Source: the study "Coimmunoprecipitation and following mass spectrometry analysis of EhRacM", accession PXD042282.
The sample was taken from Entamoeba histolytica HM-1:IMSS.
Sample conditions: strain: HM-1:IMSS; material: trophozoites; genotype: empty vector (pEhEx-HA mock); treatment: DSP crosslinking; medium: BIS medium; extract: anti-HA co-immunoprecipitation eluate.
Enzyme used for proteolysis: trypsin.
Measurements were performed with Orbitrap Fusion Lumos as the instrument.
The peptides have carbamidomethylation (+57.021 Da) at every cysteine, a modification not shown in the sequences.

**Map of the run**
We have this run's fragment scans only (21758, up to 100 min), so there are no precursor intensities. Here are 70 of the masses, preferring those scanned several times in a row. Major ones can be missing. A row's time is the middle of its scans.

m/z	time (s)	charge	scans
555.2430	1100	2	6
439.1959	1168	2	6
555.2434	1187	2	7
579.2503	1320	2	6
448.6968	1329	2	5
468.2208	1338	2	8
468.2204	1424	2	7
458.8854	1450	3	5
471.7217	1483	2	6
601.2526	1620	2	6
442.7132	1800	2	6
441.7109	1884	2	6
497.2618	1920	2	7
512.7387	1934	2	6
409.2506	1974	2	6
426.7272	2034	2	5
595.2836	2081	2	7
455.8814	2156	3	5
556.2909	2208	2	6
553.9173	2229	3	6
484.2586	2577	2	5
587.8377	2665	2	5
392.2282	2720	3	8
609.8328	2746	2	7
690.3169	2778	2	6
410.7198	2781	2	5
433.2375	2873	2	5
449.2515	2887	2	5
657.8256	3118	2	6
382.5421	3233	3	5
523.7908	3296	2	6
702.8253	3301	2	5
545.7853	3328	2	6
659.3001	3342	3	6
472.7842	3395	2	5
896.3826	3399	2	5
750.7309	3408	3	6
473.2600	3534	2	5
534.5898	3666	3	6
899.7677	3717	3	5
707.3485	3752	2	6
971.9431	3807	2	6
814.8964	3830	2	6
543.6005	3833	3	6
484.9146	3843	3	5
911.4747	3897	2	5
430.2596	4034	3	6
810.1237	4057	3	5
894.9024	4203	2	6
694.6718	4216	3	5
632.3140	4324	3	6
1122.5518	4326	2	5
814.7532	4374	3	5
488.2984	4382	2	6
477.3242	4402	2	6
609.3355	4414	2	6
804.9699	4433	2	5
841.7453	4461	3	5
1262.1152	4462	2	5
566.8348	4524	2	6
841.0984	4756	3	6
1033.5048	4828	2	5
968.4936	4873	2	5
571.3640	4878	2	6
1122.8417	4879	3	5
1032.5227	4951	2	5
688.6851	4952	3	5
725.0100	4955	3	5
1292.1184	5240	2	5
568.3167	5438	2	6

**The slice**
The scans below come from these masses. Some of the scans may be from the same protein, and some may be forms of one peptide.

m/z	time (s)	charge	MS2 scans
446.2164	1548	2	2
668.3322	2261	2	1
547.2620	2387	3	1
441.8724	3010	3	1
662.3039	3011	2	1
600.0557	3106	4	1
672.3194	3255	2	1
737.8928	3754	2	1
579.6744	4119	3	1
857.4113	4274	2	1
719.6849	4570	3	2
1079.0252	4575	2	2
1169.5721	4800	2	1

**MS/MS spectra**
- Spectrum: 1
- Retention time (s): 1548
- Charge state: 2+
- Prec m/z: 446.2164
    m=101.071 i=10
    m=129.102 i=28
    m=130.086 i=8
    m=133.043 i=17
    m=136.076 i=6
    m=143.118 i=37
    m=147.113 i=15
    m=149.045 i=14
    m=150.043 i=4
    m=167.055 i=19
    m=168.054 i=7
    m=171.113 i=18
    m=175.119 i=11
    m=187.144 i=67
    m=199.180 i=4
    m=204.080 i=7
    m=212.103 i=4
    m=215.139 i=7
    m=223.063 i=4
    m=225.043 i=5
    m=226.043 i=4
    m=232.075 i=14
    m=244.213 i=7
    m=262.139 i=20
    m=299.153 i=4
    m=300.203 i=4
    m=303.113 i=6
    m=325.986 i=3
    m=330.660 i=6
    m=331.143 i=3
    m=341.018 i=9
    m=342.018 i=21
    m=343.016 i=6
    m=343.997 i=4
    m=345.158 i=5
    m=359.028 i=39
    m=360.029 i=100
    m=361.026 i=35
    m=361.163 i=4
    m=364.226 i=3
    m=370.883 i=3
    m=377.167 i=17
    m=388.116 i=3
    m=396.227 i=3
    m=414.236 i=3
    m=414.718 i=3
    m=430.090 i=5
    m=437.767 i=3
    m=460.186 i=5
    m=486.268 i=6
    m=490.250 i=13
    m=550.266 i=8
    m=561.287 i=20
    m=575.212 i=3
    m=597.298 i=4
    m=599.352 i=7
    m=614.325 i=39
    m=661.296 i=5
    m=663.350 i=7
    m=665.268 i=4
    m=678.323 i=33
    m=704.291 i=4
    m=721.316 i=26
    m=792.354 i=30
Best hit: VACALDDK
Certainty: 99%
Source protein: Sec 13 protein, putative (EHI_001050, A0A8U0WPV8)
Annotation: 147.113 = y1, 262.139 = y2, 377.167 = y3, 490.250 = y4, 561.287 = y5, 721.316 = y6, 361.163 = y6(2+), 792.354 = y7, 171.113 = b2, 331.143 = b3, 129.102 = y1-18, 130.086 = y1-17, 704.291 = y6-17, 143.118 = a2, 303.113 = internal-ACA, 345.158 = internal-CAL, 460.186 = internal-CALD, 133.043 = imm(C(cam))

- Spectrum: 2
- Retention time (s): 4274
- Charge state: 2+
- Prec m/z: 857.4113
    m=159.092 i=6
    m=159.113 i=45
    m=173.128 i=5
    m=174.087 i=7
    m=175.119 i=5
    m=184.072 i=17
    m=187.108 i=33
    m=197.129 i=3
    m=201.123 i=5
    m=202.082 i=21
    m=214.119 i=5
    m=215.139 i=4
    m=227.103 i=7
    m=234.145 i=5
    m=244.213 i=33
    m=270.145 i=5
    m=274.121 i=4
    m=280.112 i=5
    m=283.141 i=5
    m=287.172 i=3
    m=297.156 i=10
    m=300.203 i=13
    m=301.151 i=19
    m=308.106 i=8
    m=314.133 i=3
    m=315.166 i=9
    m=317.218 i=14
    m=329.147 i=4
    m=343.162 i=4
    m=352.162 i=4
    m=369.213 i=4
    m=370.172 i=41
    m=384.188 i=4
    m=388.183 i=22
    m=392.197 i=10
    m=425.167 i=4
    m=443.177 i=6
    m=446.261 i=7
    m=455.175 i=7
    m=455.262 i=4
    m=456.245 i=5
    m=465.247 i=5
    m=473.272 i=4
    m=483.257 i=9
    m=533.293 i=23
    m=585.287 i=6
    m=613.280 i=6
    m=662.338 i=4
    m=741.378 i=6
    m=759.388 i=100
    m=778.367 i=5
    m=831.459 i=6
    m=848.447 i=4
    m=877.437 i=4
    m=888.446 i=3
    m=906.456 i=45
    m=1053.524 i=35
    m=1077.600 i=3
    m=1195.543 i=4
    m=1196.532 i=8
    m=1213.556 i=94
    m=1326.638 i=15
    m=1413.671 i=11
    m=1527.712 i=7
Best hit: SVNSICFFPESEGLK
Certainty: 99%
Source protein: Sec 13 protein, putative (EHI_001050, A0A8U0WPV8)
Annotation: 317.218 = y3, 446.261 = y4, 533.293 = y5, 662.338 = y6, 759.388 = y7, 906.456 = y8, 1053.524 = y9, 1213.556 = y10, 1326.638 = y11, 1413.671 = y12, 1527.712 = y13, 187.108 = b2, 301.151 = b3, 388.183 = b4, 741.378 = y7-18, 888.446 = y8-18, 1195.543 = y10-18, 1196.532 = y10-17, 283.141 = b3-18, 370.172 = b4-18, 483.257 = b5-18, 159.113 = a2, 173.128 = internal-SI-28, 174.087 = internal-NS-28, 184.072 = internal-NS-18, 201.123 = internal-SI, 202.082 = internal-NS, 214.119 = internal-VN, 227.103 = internal-PE, 274.121 = internal-IC, 280.112 = internal-CF-28, 297.156 = internal-NSI-18, 308.106 = internal-CF, 314.133 = internal-PES, 315.166 = internal-NSI, 392.197 = internal-FFP, 443.177 = internal-PESE, 455.175 = internal-CFF, 613.280 = internal-PESEGL

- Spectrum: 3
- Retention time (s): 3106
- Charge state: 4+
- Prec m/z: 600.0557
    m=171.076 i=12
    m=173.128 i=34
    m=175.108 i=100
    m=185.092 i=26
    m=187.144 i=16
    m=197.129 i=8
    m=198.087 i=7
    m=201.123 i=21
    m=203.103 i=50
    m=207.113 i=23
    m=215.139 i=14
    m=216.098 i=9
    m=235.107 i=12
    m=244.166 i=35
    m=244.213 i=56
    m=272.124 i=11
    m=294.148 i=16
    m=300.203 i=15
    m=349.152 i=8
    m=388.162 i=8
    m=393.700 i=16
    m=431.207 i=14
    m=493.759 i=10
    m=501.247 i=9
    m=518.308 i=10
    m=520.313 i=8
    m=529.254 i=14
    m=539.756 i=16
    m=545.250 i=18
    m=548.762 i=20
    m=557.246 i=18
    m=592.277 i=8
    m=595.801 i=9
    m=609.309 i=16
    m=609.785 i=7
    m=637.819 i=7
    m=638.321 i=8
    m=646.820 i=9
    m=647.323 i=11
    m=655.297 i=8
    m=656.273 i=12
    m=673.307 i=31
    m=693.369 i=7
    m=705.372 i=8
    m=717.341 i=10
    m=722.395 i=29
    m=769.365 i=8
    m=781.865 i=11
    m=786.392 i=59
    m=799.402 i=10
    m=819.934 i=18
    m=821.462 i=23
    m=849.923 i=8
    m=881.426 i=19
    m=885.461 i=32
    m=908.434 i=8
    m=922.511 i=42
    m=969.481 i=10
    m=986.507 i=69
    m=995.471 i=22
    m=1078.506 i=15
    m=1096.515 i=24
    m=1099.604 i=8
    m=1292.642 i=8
Best hit: TTSFNAHPAGVNTLTVIQNHM(+15.99)K
Certainty: 90%
Source protein: Sec 13 protein, putative (EHI_001050, A0A8U0WPV8)
Annotation: 294.148 = y2, 431.207 = y3, 545.250 = y4, 673.307 = y5, 786.392 = y6, 393.700 = y6(2+), 885.461 = y7, 986.507 = y8, 493.759 = y8(2+), 819.934 = y15(2+), 203.103 = b2, 609.309 = y5-64, 722.395 = y6-64, 769.365 = y6-17, 821.462 = y7-64, 922.511 = y8-64, 969.481 = y8-17, 185.092 = b2-18, 272.124 = b3-18, 175.108 = a2, 595.801 = p-17(4+), 173.128 = internal-TV-28, 187.144 = internal-TL-28, 197.129 = internal-TL-18, 198.087 = internal-NT-18, 201.123 = internal-TV, 207.113 = internal-SF-28, 215.139 = internal-TL, 216.098 = internal-NT, 235.107 = internal-SF, 349.152 = internal-SFN

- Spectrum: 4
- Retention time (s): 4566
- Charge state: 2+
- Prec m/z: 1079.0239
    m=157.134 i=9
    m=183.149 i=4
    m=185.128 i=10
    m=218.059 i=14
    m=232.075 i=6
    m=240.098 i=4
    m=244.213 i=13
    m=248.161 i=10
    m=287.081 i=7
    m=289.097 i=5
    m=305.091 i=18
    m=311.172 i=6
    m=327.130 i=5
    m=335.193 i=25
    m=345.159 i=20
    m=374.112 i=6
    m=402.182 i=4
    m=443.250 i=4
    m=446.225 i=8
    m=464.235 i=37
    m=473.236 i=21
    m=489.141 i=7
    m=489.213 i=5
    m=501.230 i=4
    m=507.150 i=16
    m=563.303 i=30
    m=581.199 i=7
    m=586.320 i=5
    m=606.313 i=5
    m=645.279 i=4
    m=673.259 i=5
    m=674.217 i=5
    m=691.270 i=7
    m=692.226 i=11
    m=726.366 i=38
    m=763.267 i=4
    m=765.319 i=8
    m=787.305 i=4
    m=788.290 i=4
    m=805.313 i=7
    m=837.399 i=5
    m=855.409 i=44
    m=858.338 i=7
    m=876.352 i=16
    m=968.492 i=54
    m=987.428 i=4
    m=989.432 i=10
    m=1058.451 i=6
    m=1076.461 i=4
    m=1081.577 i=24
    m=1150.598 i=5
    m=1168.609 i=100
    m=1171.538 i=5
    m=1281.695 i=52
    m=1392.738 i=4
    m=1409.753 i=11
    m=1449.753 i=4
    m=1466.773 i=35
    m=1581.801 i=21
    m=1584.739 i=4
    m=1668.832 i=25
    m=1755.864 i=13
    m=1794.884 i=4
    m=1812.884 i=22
Best hit: LACGSSDGQISIIEYVESTK
Certainty: 99%
Source protein: Sec 13 protein, putative (EHI_001050, A0A8U0WPV8)
Annotation: 248.161 = y2, 335.193 = y3, 464.235 = y4, 563.303 = y5, 726.366 = y6, 855.409 = y7, 968.492 = y8, 1081.577 = y9, 1168.609 = y10, 1281.695 = y11, 1409.753 = y12, 1466.773 = y13, 1581.801 = y14, 1668.832 = y15, 1755.864 = y16, 1812.884 = y17, 185.128 = b2, 345.159 = b3, 402.182 = b4, 489.213 = b5, 691.270 = b7, 876.352 = b9, 989.432 = b10, 1076.461 = b11, 446.225 = y4-18, 837.399 = y7-18, 1150.598 = y10-18, 1449.753 = y13-17, 1794.884 = y17-18, 673.259 = b7-18, 858.338 = b9-18, 1058.451 = b11-18, 1171.538 = b12-18, 157.134 = a2, 218.059 = internal-CG, 232.075 = internal-AC, 287.081 = internal-CGS-18, 289.097 = internal-ACG, 305.091 = internal-CGS, 443.250 = internal-SIIE

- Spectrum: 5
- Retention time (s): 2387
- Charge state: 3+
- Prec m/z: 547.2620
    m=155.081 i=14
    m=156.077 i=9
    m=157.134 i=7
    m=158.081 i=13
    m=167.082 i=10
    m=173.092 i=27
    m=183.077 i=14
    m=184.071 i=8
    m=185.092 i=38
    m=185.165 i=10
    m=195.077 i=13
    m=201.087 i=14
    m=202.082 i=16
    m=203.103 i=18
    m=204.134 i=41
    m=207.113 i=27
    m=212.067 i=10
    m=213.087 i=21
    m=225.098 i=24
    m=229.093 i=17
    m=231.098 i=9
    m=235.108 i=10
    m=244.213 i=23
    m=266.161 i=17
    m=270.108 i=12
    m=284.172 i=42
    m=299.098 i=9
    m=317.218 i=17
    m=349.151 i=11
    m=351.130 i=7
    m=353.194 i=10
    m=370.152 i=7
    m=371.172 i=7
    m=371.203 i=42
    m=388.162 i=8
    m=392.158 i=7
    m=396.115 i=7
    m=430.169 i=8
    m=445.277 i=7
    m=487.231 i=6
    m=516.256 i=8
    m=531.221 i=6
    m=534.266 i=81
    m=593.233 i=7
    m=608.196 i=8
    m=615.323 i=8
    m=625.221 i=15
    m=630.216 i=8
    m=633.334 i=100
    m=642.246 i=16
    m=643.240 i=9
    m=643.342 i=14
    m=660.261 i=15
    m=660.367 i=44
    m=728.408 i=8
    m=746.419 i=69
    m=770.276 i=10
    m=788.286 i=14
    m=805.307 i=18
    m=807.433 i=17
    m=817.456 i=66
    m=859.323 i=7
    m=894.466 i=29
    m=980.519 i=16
Best hit: ETSNNNYAIVYSHK
Certainty: 99%
Source protein: Sec 13 protein, putative (EHI_001050, A0A8U0WPV8)
Annotation: 284.172 = y2, 371.203 = y3, 534.266 = y4, 633.334 = y5, 746.419 = y6, 817.456 = y7, 980.519 = y8, 231.098 = b2, 660.261 = b6, 266.161 = y2-18, 353.194 = y3-18, 516.256 = y4-18, 615.323 = y5-18, 728.408 = y6-18, 213.087 = b2-18, 642.246 = b6-18, 805.307 = b7-18, 203.103 = a2, 184.071 = internal-SN-18, 202.082 = internal-SN, 207.113 = internal-YA-28, 225.098 = internal-SH, 229.093 = internal-NN, 235.108 = internal-YA, 349.151 = internal-NYA, 370.152 = internal-YSH-18, 388.162 = internal-YSH, 392.158 = internal-NNY, 430.169 = internal-SNNN, 487.231 = internal-VYSH
Likely interfering peptide: EASFNTQIGK, charge 2, m/z 547.78; its peaks: 201.087 = b2, 204.134 = y2, 317.218 = y3, 445.277 = y4, 660.367 = y6, 807.433 = y7, 894.466 = y8

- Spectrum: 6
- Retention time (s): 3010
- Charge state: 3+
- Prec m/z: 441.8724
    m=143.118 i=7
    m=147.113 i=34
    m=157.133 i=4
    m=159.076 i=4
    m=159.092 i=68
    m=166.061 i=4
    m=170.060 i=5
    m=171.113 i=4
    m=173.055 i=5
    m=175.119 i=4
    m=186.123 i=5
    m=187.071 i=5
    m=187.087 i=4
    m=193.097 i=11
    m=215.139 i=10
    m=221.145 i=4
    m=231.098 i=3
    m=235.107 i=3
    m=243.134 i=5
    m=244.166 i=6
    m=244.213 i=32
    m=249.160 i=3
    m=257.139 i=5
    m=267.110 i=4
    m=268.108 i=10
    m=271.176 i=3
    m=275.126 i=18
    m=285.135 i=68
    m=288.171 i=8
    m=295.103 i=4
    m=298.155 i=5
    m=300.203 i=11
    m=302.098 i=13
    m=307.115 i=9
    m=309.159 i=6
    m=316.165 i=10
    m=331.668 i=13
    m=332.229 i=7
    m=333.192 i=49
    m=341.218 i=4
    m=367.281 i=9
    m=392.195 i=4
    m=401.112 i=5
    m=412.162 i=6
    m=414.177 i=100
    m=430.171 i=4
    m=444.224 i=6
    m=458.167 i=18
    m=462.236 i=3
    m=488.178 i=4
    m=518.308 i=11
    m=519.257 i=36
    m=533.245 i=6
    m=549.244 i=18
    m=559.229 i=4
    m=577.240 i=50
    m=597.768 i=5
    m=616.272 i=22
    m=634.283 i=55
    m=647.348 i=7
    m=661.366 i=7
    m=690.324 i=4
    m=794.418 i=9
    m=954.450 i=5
Best hit: FHEYIDGEWK
Certainty: 99%
Source protein: Sec 13 protein, putative (EHI_001050, A0A8U0WPV8)
Annotation: 147.113 = y1, 333.192 = y2, 462.236 = y3, 519.257 = y4, 634.283 = y5, 285.135 = b2, 414.177 = b3, 577.240 = b4, 690.324 = b5, 316.165 = y2-17, 444.224 = y3-18, 616.272 = y5-18, 559.229 = b4-18, 257.139 = a2, 549.244 = a4, 159.076 = internal-GE-28, 173.055 = internal-DG, 187.071 = internal-GE, 267.110 = internal-HE, 302.098 = internal-DGE, 412.162 = internal-HEY-18, 430.171 = internal-HEY, 488.178 = internal-DGEW, 159.092 = imm(W)

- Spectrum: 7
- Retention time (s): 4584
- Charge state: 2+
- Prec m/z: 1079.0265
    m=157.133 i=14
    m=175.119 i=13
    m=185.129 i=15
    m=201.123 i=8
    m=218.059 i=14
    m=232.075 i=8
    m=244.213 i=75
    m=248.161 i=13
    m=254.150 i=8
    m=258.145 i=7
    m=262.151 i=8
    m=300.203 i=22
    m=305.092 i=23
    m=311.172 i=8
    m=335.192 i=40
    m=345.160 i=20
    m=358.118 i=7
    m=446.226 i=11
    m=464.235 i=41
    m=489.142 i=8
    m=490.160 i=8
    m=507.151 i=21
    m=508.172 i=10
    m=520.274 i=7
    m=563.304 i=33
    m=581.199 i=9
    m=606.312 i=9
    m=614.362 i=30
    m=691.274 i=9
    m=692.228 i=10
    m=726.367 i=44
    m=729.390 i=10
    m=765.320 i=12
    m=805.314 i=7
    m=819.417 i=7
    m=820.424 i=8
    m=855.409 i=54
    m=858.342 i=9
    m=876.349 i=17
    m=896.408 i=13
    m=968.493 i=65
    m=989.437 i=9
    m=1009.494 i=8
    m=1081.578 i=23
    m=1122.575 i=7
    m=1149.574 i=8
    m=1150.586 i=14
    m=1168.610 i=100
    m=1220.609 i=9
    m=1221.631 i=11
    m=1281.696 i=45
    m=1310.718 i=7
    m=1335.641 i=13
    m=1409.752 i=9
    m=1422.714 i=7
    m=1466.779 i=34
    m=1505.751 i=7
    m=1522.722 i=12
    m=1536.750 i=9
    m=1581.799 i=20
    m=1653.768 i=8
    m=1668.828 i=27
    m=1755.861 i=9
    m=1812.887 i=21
Same precursor as scan 4 and at about the same time. The peaks in common include scan 4's y10, y11, y12, y13, y14, y15, y16 and y17.
Best hit: LACGSSDGQISIIEYVESTK
Certainty: 99%
Source protein: Sec 13 protein, putative (EHI_001050, A0A8U0WPV8)
Annotation: 248.161 = y2, 335.192 = y3, 464.235 = y4, 563.304 = y5, 726.367 = y6, 855.409 = y7, 968.493 = y8, 1081.578 = y9, 1168.610 = y10, 1281.696 = y11, 1409.752 = y12, 1466.779 = y13, 1581.799 = y14, 1668.828 = y15, 1755.861 = y16, 1812.887 = y17, 185.129 = b2, 345.160 = b3, 691.274 = b7, 876.349 = b9, 989.437 = b10, 446.226 = y4-18, 858.342 = b9-18, 157.133 = a2, 201.123 = internal-IS, 218.059 = internal-CG, 232.075 = internal-AC, 305.092 = internal-CGS

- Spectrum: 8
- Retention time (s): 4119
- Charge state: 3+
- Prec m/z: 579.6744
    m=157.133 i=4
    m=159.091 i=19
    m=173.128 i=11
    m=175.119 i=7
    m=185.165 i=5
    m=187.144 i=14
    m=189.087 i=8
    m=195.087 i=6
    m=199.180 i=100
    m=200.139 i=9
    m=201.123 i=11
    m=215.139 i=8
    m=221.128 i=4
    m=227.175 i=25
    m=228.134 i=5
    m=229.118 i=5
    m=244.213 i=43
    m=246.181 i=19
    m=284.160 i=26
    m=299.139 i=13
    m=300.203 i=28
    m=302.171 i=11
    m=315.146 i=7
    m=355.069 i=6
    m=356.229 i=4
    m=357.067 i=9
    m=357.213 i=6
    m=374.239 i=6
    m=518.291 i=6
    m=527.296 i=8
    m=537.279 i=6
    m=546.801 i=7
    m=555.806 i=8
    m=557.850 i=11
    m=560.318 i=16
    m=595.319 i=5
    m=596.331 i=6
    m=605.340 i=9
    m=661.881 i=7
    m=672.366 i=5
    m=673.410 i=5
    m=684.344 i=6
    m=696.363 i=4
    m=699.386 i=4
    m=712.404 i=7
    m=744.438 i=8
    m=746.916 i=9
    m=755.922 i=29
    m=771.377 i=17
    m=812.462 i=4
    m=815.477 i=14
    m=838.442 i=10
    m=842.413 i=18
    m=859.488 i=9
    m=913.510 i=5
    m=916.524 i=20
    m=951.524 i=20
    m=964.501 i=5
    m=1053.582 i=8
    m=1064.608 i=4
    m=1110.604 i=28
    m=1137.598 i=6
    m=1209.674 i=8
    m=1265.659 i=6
Best hit: IISTLVGHTAAIWQVK
Certainty: 99%
Source protein: Sec 13 protein, putative (EHI_001050, A0A8U0WPV8)
Annotation: 246.181 = y2, 374.239 = y3, 560.318 = y4, 744.438 = y6, 815.477 = y7, 916.524 = y8, 1053.582 = y9, 527.296 = y9(2+), 1110.604 = y10, 555.806 = y10(2+), 1209.674 = y11, 605.340 = y11(2+), 661.881 = y12(2+), 712.404 = y13(2+), 755.922 = y14(2+), 812.462 = y15(2+), 227.175 = b2, 1064.608 = b11, 356.229 = y3-18, 357.213 = y3-17, 518.291 = y9-18(2+), 546.801 = y10-18(2+), 596.331 = y11-18(2+), 746.916 = y14-18(2+), 199.180 = a2, 173.128 = internal-IS-28, 187.144 = internal-TL-28, 189.087 = internal-ST, 195.087 = internal-GH, 200.139 = internal-QV-28, 201.123 = internal-IS, 215.139 = internal-TL, 228.134 = internal-QV, 284.160 = internal-IST-18, 302.171 = internal-IST, 315.146 = internal-WQ, 159.091 = imm(W)

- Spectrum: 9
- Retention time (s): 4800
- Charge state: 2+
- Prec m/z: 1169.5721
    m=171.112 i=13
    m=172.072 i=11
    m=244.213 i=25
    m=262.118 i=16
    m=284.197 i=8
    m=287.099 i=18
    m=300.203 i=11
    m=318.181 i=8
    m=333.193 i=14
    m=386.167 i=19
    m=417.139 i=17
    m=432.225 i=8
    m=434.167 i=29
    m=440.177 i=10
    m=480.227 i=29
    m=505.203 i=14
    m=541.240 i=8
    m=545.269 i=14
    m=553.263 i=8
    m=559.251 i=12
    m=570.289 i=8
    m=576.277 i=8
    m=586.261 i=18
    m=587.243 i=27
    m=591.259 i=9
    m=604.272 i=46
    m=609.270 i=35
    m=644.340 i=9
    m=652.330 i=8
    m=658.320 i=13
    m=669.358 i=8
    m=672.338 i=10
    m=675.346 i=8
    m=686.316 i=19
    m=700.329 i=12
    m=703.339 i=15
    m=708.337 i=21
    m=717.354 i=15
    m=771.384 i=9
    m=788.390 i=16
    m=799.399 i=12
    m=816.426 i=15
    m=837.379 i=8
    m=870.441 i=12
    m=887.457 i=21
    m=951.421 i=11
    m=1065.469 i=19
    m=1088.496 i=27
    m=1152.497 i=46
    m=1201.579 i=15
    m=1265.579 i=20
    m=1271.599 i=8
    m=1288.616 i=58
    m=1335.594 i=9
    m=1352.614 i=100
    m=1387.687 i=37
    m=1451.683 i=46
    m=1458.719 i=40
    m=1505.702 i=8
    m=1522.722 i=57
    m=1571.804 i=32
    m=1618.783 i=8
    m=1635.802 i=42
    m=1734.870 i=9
Best hit: VAFNGDVLAVSLSNNEVEM(+15.99)WK
Certainty: 99%
Source protein: Sec 13 protein, putative (EHI_001050, A0A8U0WPV8)
Annotation: 333.193 = y2, 480.227 = y3, 609.270 = y4, 708.337 = y5, 837.379 = y6, 951.421 = y7, 1065.469 = y8, 1152.497 = y9, 1265.579 = y10, 1352.614 = y11, 1451.683 = y12, 1522.722 = y13, 1635.802 = y14, 1734.870 = y15, 171.112 = b2, 318.181 = b3, 432.225 = b4, 604.272 = b6, 703.339 = b7, 816.426 = b8, 887.457 = b9, 545.269 = y4-64, 591.259 = y4-18, 644.340 = y5-64, 1088.496 = y9-64, 1201.579 = y10-64, 1288.616 = y11-64, 1335.594 = y11-17, 1387.687 = y12-64, 1458.719 = y13-64, 1505.702 = y13-17, 1571.804 = y14-64, 1618.783 = y14-17, 586.261 = b6-18, 587.243 = b6-17, 686.316 = b7-17, 799.399 = b8-17, 870.441 = b9-17, 576.277 = a6, 675.346 = a7, 172.072 = internal-NG, 262.118 = internal-FN, 284.197 = internal-VLA, 287.099 = internal-NGD, 386.167 = internal-NGDV, 434.167 = internal-FNGD

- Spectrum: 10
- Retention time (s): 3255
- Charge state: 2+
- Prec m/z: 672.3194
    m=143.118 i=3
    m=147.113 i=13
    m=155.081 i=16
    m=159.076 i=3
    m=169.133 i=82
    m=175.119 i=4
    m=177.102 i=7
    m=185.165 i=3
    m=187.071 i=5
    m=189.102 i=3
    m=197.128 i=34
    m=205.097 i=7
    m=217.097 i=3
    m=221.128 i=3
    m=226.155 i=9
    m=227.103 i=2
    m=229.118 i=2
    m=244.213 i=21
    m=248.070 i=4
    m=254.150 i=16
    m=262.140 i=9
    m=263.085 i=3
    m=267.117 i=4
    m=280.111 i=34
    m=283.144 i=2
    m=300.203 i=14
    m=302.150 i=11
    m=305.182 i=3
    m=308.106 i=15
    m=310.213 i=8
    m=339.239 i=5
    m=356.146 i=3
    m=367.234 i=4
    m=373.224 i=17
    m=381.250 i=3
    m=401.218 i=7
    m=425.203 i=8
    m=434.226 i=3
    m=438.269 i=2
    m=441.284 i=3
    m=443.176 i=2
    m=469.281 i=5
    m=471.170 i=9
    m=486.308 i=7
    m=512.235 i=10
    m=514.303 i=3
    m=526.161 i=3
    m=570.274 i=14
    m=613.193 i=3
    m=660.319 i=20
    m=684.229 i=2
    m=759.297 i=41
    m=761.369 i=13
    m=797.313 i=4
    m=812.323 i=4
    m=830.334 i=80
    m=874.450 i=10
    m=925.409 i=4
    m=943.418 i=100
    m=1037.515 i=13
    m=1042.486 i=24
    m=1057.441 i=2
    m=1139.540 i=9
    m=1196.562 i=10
Best hit: FGPVLASCSYDK
Certainty: 99%
Source protein: Sec 13 protein, putative (EHI_001050, A0A8U0WPV8)
Annotation: 147.113 = y1, 262.140 = y2, 425.203 = y3, 512.235 = y4, 759.297 = y6, 830.334 = y7, 943.418 = y8, 1042.486 = y9, 1139.540 = y10, 570.274 = y10(2+), 1196.562 = y11, 205.097 = b2, 302.150 = b3, 401.218 = b4, 514.303 = b5, 812.323 = y7-18, 925.409 = y8-18, 177.102 = a2, 373.224 = a4, 486.308 = a5, 155.081 = internal-GP, 159.076 = internal-AS, 169.133 = internal-PV-28, 197.128 = internal-PV, 248.070 = internal-SC, 254.150 = internal-GPV, 310.213 = internal-PVL, 367.234 = internal-GPVL, 381.250 = internal-PVLA, 526.161 = internal-CSYD
Likely interfering peptide: CFYLTPEESAK, charge 2, m/z 672.81; its peaks: 305.182 = y3, 308.106 = b2, 434.226 = y4, 471.170 = b3, 660.319 = y6, 761.369 = y7, 874.450 = y8, 1037.515 = y9

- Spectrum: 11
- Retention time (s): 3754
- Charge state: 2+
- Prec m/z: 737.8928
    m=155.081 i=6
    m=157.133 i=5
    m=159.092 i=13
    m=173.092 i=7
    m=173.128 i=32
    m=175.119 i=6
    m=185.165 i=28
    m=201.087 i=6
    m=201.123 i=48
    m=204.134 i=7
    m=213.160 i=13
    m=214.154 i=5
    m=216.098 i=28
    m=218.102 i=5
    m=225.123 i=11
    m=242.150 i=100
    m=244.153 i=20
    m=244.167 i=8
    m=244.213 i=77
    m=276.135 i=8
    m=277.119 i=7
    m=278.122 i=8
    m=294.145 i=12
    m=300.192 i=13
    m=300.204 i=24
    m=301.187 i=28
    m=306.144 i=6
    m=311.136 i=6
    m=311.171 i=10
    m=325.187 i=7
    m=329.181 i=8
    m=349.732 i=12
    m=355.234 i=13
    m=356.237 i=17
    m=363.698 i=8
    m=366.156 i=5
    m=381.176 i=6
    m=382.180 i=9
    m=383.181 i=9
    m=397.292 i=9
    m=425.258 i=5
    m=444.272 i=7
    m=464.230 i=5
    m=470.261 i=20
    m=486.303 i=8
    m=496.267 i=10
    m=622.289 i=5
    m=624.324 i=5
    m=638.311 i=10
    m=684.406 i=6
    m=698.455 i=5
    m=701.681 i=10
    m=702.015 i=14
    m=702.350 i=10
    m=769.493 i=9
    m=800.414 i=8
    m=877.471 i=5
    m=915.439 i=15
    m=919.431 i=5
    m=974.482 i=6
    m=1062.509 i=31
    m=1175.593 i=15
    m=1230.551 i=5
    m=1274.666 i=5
Best hit: SIVIFDTTQPEPK
Certainty: 99%
Source protein: Sec 13 protein, putative (EHI_001050, A0A8U0WPV8)
Annotation: 244.167 = y2, 470.261 = y4, 800.414 = y7, 915.439 = y8, 1062.509 = y9, 1175.593 = y10, 1274.666 = y11, 201.123 = b2, 300.192 = b3, 877.471 = b8, 173.128 = a2

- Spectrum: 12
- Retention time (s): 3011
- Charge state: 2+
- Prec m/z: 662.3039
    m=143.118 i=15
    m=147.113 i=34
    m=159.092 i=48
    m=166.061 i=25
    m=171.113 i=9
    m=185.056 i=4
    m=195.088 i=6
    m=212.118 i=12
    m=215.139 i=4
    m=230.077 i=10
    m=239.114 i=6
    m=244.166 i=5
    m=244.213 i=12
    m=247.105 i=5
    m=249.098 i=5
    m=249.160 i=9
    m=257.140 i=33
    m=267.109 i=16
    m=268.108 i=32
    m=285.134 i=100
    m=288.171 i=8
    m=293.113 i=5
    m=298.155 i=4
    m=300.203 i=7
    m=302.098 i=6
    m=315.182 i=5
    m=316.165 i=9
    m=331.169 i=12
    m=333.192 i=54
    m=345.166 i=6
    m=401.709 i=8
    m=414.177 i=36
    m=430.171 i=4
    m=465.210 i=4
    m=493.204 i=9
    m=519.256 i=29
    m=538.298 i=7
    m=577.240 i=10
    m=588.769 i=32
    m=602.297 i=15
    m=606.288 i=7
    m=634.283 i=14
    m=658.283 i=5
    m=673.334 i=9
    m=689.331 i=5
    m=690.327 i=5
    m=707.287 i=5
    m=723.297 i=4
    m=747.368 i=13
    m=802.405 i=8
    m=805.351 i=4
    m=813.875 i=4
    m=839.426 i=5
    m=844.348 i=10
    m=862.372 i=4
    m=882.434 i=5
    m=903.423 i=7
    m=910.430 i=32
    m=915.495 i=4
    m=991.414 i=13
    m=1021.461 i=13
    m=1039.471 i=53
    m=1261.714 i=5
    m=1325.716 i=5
Same neutral mass as scan 6, in a different charge state and at about the same time. Shared peaks include scan 6's b2, b3, b4, b5, y1, y2, y4 and y5.
Best hit: FHEYIDGEWK
Certainty: 99%
Source protein: Sec 13 protein, putative (EHI_001050, A0A8U0WPV8)
Annotation: 147.113 = y1, 333.192 = y2, 519.256 = y4, 634.283 = y5, 747.368 = y6, 910.430 = y7, 1039.471 = y8, 588.769 = y9(2+), 285.134 = b2, 414.177 = b3, 577.240 = b4, 690.327 = b5, 805.351 = b6, 862.372 = b7, 991.414 = b8, 315.182 = y2-18, 316.165 = y2-17, 1021.461 = y8-18, 257.140 = a2, 239.114 = internal-HE-28, 249.098 = internal-HE-18, 267.109 = internal-HE, 293.113 = internal-EY, 302.098 = internal-DGE, 430.171 = internal-HEY, 159.092 = imm(W)

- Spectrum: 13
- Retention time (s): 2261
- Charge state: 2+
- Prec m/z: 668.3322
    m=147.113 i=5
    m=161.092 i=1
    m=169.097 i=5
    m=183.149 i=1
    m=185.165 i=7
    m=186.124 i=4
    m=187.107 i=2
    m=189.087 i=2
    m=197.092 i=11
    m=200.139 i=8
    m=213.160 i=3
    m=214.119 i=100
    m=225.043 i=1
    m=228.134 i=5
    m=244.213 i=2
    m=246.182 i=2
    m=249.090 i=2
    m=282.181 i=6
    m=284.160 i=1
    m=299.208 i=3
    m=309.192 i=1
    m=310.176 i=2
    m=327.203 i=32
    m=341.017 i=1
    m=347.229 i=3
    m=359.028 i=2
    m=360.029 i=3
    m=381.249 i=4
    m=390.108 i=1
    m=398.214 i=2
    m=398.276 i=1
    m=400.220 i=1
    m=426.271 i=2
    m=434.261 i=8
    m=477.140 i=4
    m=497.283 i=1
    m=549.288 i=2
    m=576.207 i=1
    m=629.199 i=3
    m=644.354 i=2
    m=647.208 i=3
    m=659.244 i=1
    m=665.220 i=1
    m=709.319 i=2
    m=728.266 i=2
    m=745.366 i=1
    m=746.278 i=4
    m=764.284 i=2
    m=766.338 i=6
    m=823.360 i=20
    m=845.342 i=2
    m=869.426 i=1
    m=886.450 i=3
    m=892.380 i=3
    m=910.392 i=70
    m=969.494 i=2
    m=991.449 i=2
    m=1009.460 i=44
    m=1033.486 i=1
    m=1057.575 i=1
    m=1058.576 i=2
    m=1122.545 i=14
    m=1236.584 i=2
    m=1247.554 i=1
Best hit: VNIVSGGCDSTVK
Certainty: 99%
Source protein: Sec 13 protein, putative (EHI_001050, A0A8U0WPV8)
Annotation: 147.113 = y1, 246.182 = y2, 347.229 = y3, 434.261 = y4, 549.288 = y5, 709.319 = y6, 766.338 = y7, 823.360 = y8, 910.392 = y9, 1009.460 = y10, 1122.545 = y11, 1236.584 = y12, 214.119 = b2, 327.203 = b3, 426.271 = b4, 892.380 = y9-18, 991.449 = y10-18, 197.092 = b2-17, 309.192 = b3-18, 310.176 = b3-17, 186.124 = a2, 299.208 = a3, 398.276 = a4, 161.092 = internal-ST-28, 169.097 = internal-VS-18, 185.165 = internal-IV-28, 187.107 = internal-VS, 189.087 = internal-ST, 200.139 = internal-NI-28, 213.160 = internal-IV, 228.134 = internal-NI, 390.108 = internal-GGCD

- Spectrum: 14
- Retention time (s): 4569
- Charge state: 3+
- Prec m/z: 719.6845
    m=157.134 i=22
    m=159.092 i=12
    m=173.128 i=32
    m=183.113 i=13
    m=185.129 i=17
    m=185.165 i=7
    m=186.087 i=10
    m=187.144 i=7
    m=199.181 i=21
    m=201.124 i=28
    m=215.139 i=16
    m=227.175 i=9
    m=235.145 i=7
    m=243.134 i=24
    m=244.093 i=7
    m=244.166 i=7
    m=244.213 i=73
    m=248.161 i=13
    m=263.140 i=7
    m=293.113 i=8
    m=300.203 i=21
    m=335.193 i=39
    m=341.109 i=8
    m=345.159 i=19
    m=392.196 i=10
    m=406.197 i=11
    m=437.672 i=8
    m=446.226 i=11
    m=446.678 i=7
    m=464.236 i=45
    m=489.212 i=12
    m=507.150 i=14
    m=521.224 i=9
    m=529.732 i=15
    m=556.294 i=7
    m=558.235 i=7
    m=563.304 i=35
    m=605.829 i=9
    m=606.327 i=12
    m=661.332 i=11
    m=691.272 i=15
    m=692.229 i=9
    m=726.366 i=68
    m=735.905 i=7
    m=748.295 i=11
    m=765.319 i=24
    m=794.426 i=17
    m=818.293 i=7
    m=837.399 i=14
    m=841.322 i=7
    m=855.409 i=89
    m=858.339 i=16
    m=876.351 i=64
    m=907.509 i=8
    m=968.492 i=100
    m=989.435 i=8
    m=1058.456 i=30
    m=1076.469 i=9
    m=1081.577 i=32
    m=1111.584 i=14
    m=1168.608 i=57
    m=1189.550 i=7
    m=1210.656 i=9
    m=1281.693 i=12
The same neutral mass as scan 4, at another charge and at about the same time. The peaks in common include that scan's y4, y5, y6, y7, y8, y9, y10 and y11.
Best hit: LACGSSDGQISIIEYVESTK
Certainty: 99%
Source protein: Sec 13 protein, putative (EHI_001050, A0A8U0WPV8)
Annotation: 248.161 = y2, 335.193 = y3, 464.236 = y4, 563.304 = y5, 726.366 = y6, 855.409 = y7, 968.492 = y8, 1081.577 = y9, 1168.608 = y10, 1281.693 = y11, 185.129 = b2, 345.159 = b3, 489.212 = b5, 691.272 = b7, 748.295 = b8, 876.351 = b9, 989.435 = b10, 1076.469 = b11, 1189.550 = b12, 446.226 = y4-18, 837.399 = y7-18, 558.235 = b6-18, 858.339 = b9-18, 1058.456 = b11-18, 157.134 = a2, 173.128 = internal-IS-28, 183.113 = internal-IS-18, 186.087 = internal-GQ, 199.181 = internal-II-28, 201.124 = internal-IS, 215.139 = internal-IE-28, 227.175 = internal-II, 235.145 = internal-YV-28, 243.134 = internal-IE, 263.140 = internal-YV, 293.113 = internal-EY, 406.197 = internal-IEY, 521.224 = internal-EYVE

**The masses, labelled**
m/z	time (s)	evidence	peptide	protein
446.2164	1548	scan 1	VACALDDK	Sec 13 protein, putative (A0A8U0WPV8)
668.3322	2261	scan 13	VNIVSGGCDSTVK	Sec 13 protein, putative (A0A8U0WPV8)
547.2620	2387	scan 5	ETSNNNYAIVYSHK	Sec 13 protein, putative (A0A8U0WPV8)
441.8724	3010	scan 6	FHEYIDGEWK	Sec 13 protein, putative (A0A8U0WPV8)
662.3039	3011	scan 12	FHEYIDGEWK	Sec 13 protein, putative (A0A8U0WPV8)
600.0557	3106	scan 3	TTSFNAHPAGVNTLTVIQNHM(+15.99)K	Sec 13 protein, putative (A0A8U0WPV8)
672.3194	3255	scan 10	FGPVLASCSYDK	Sec 13 protein, putative (A0A8U0WPV8)
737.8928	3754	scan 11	SIVIFDTTQPEPK	Sec 13 protein, putative (A0A8U0WPV8)
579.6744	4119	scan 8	IISTLVGHTAAIWQVK	Sec 13 protein, putative (A0A8U0WPV8)
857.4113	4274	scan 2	SVNSICFFPESEGLK	Sec 13 protein, putative (A0A8U0WPV8)
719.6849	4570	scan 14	LACGSSDGQISIIEYVESTK	Sec 13 protein, putative (A0A8U0WPV8)
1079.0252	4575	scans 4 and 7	LACGSSDGQISIIEYVESTK	Sec 13 protein, putative (A0A8U0WPV8)
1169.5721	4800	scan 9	VAFNGDVLAVSLSNNEVEM(+15.99)WK	Sec 13 protein, putative (A0A8U0WPV8)

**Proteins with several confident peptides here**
- Scans 1, 2, 3, 4, 5, 6, 7, 8, 9, 10, 11, 12, 13 and 14: 11 peptides of Sec 13 protein, putative (EHI_001050, A0A8U0WPV8). These scans cover residues 10-46, 52-63, 70-83, 88-122, 126-170 and 231-251 of its 261 residues.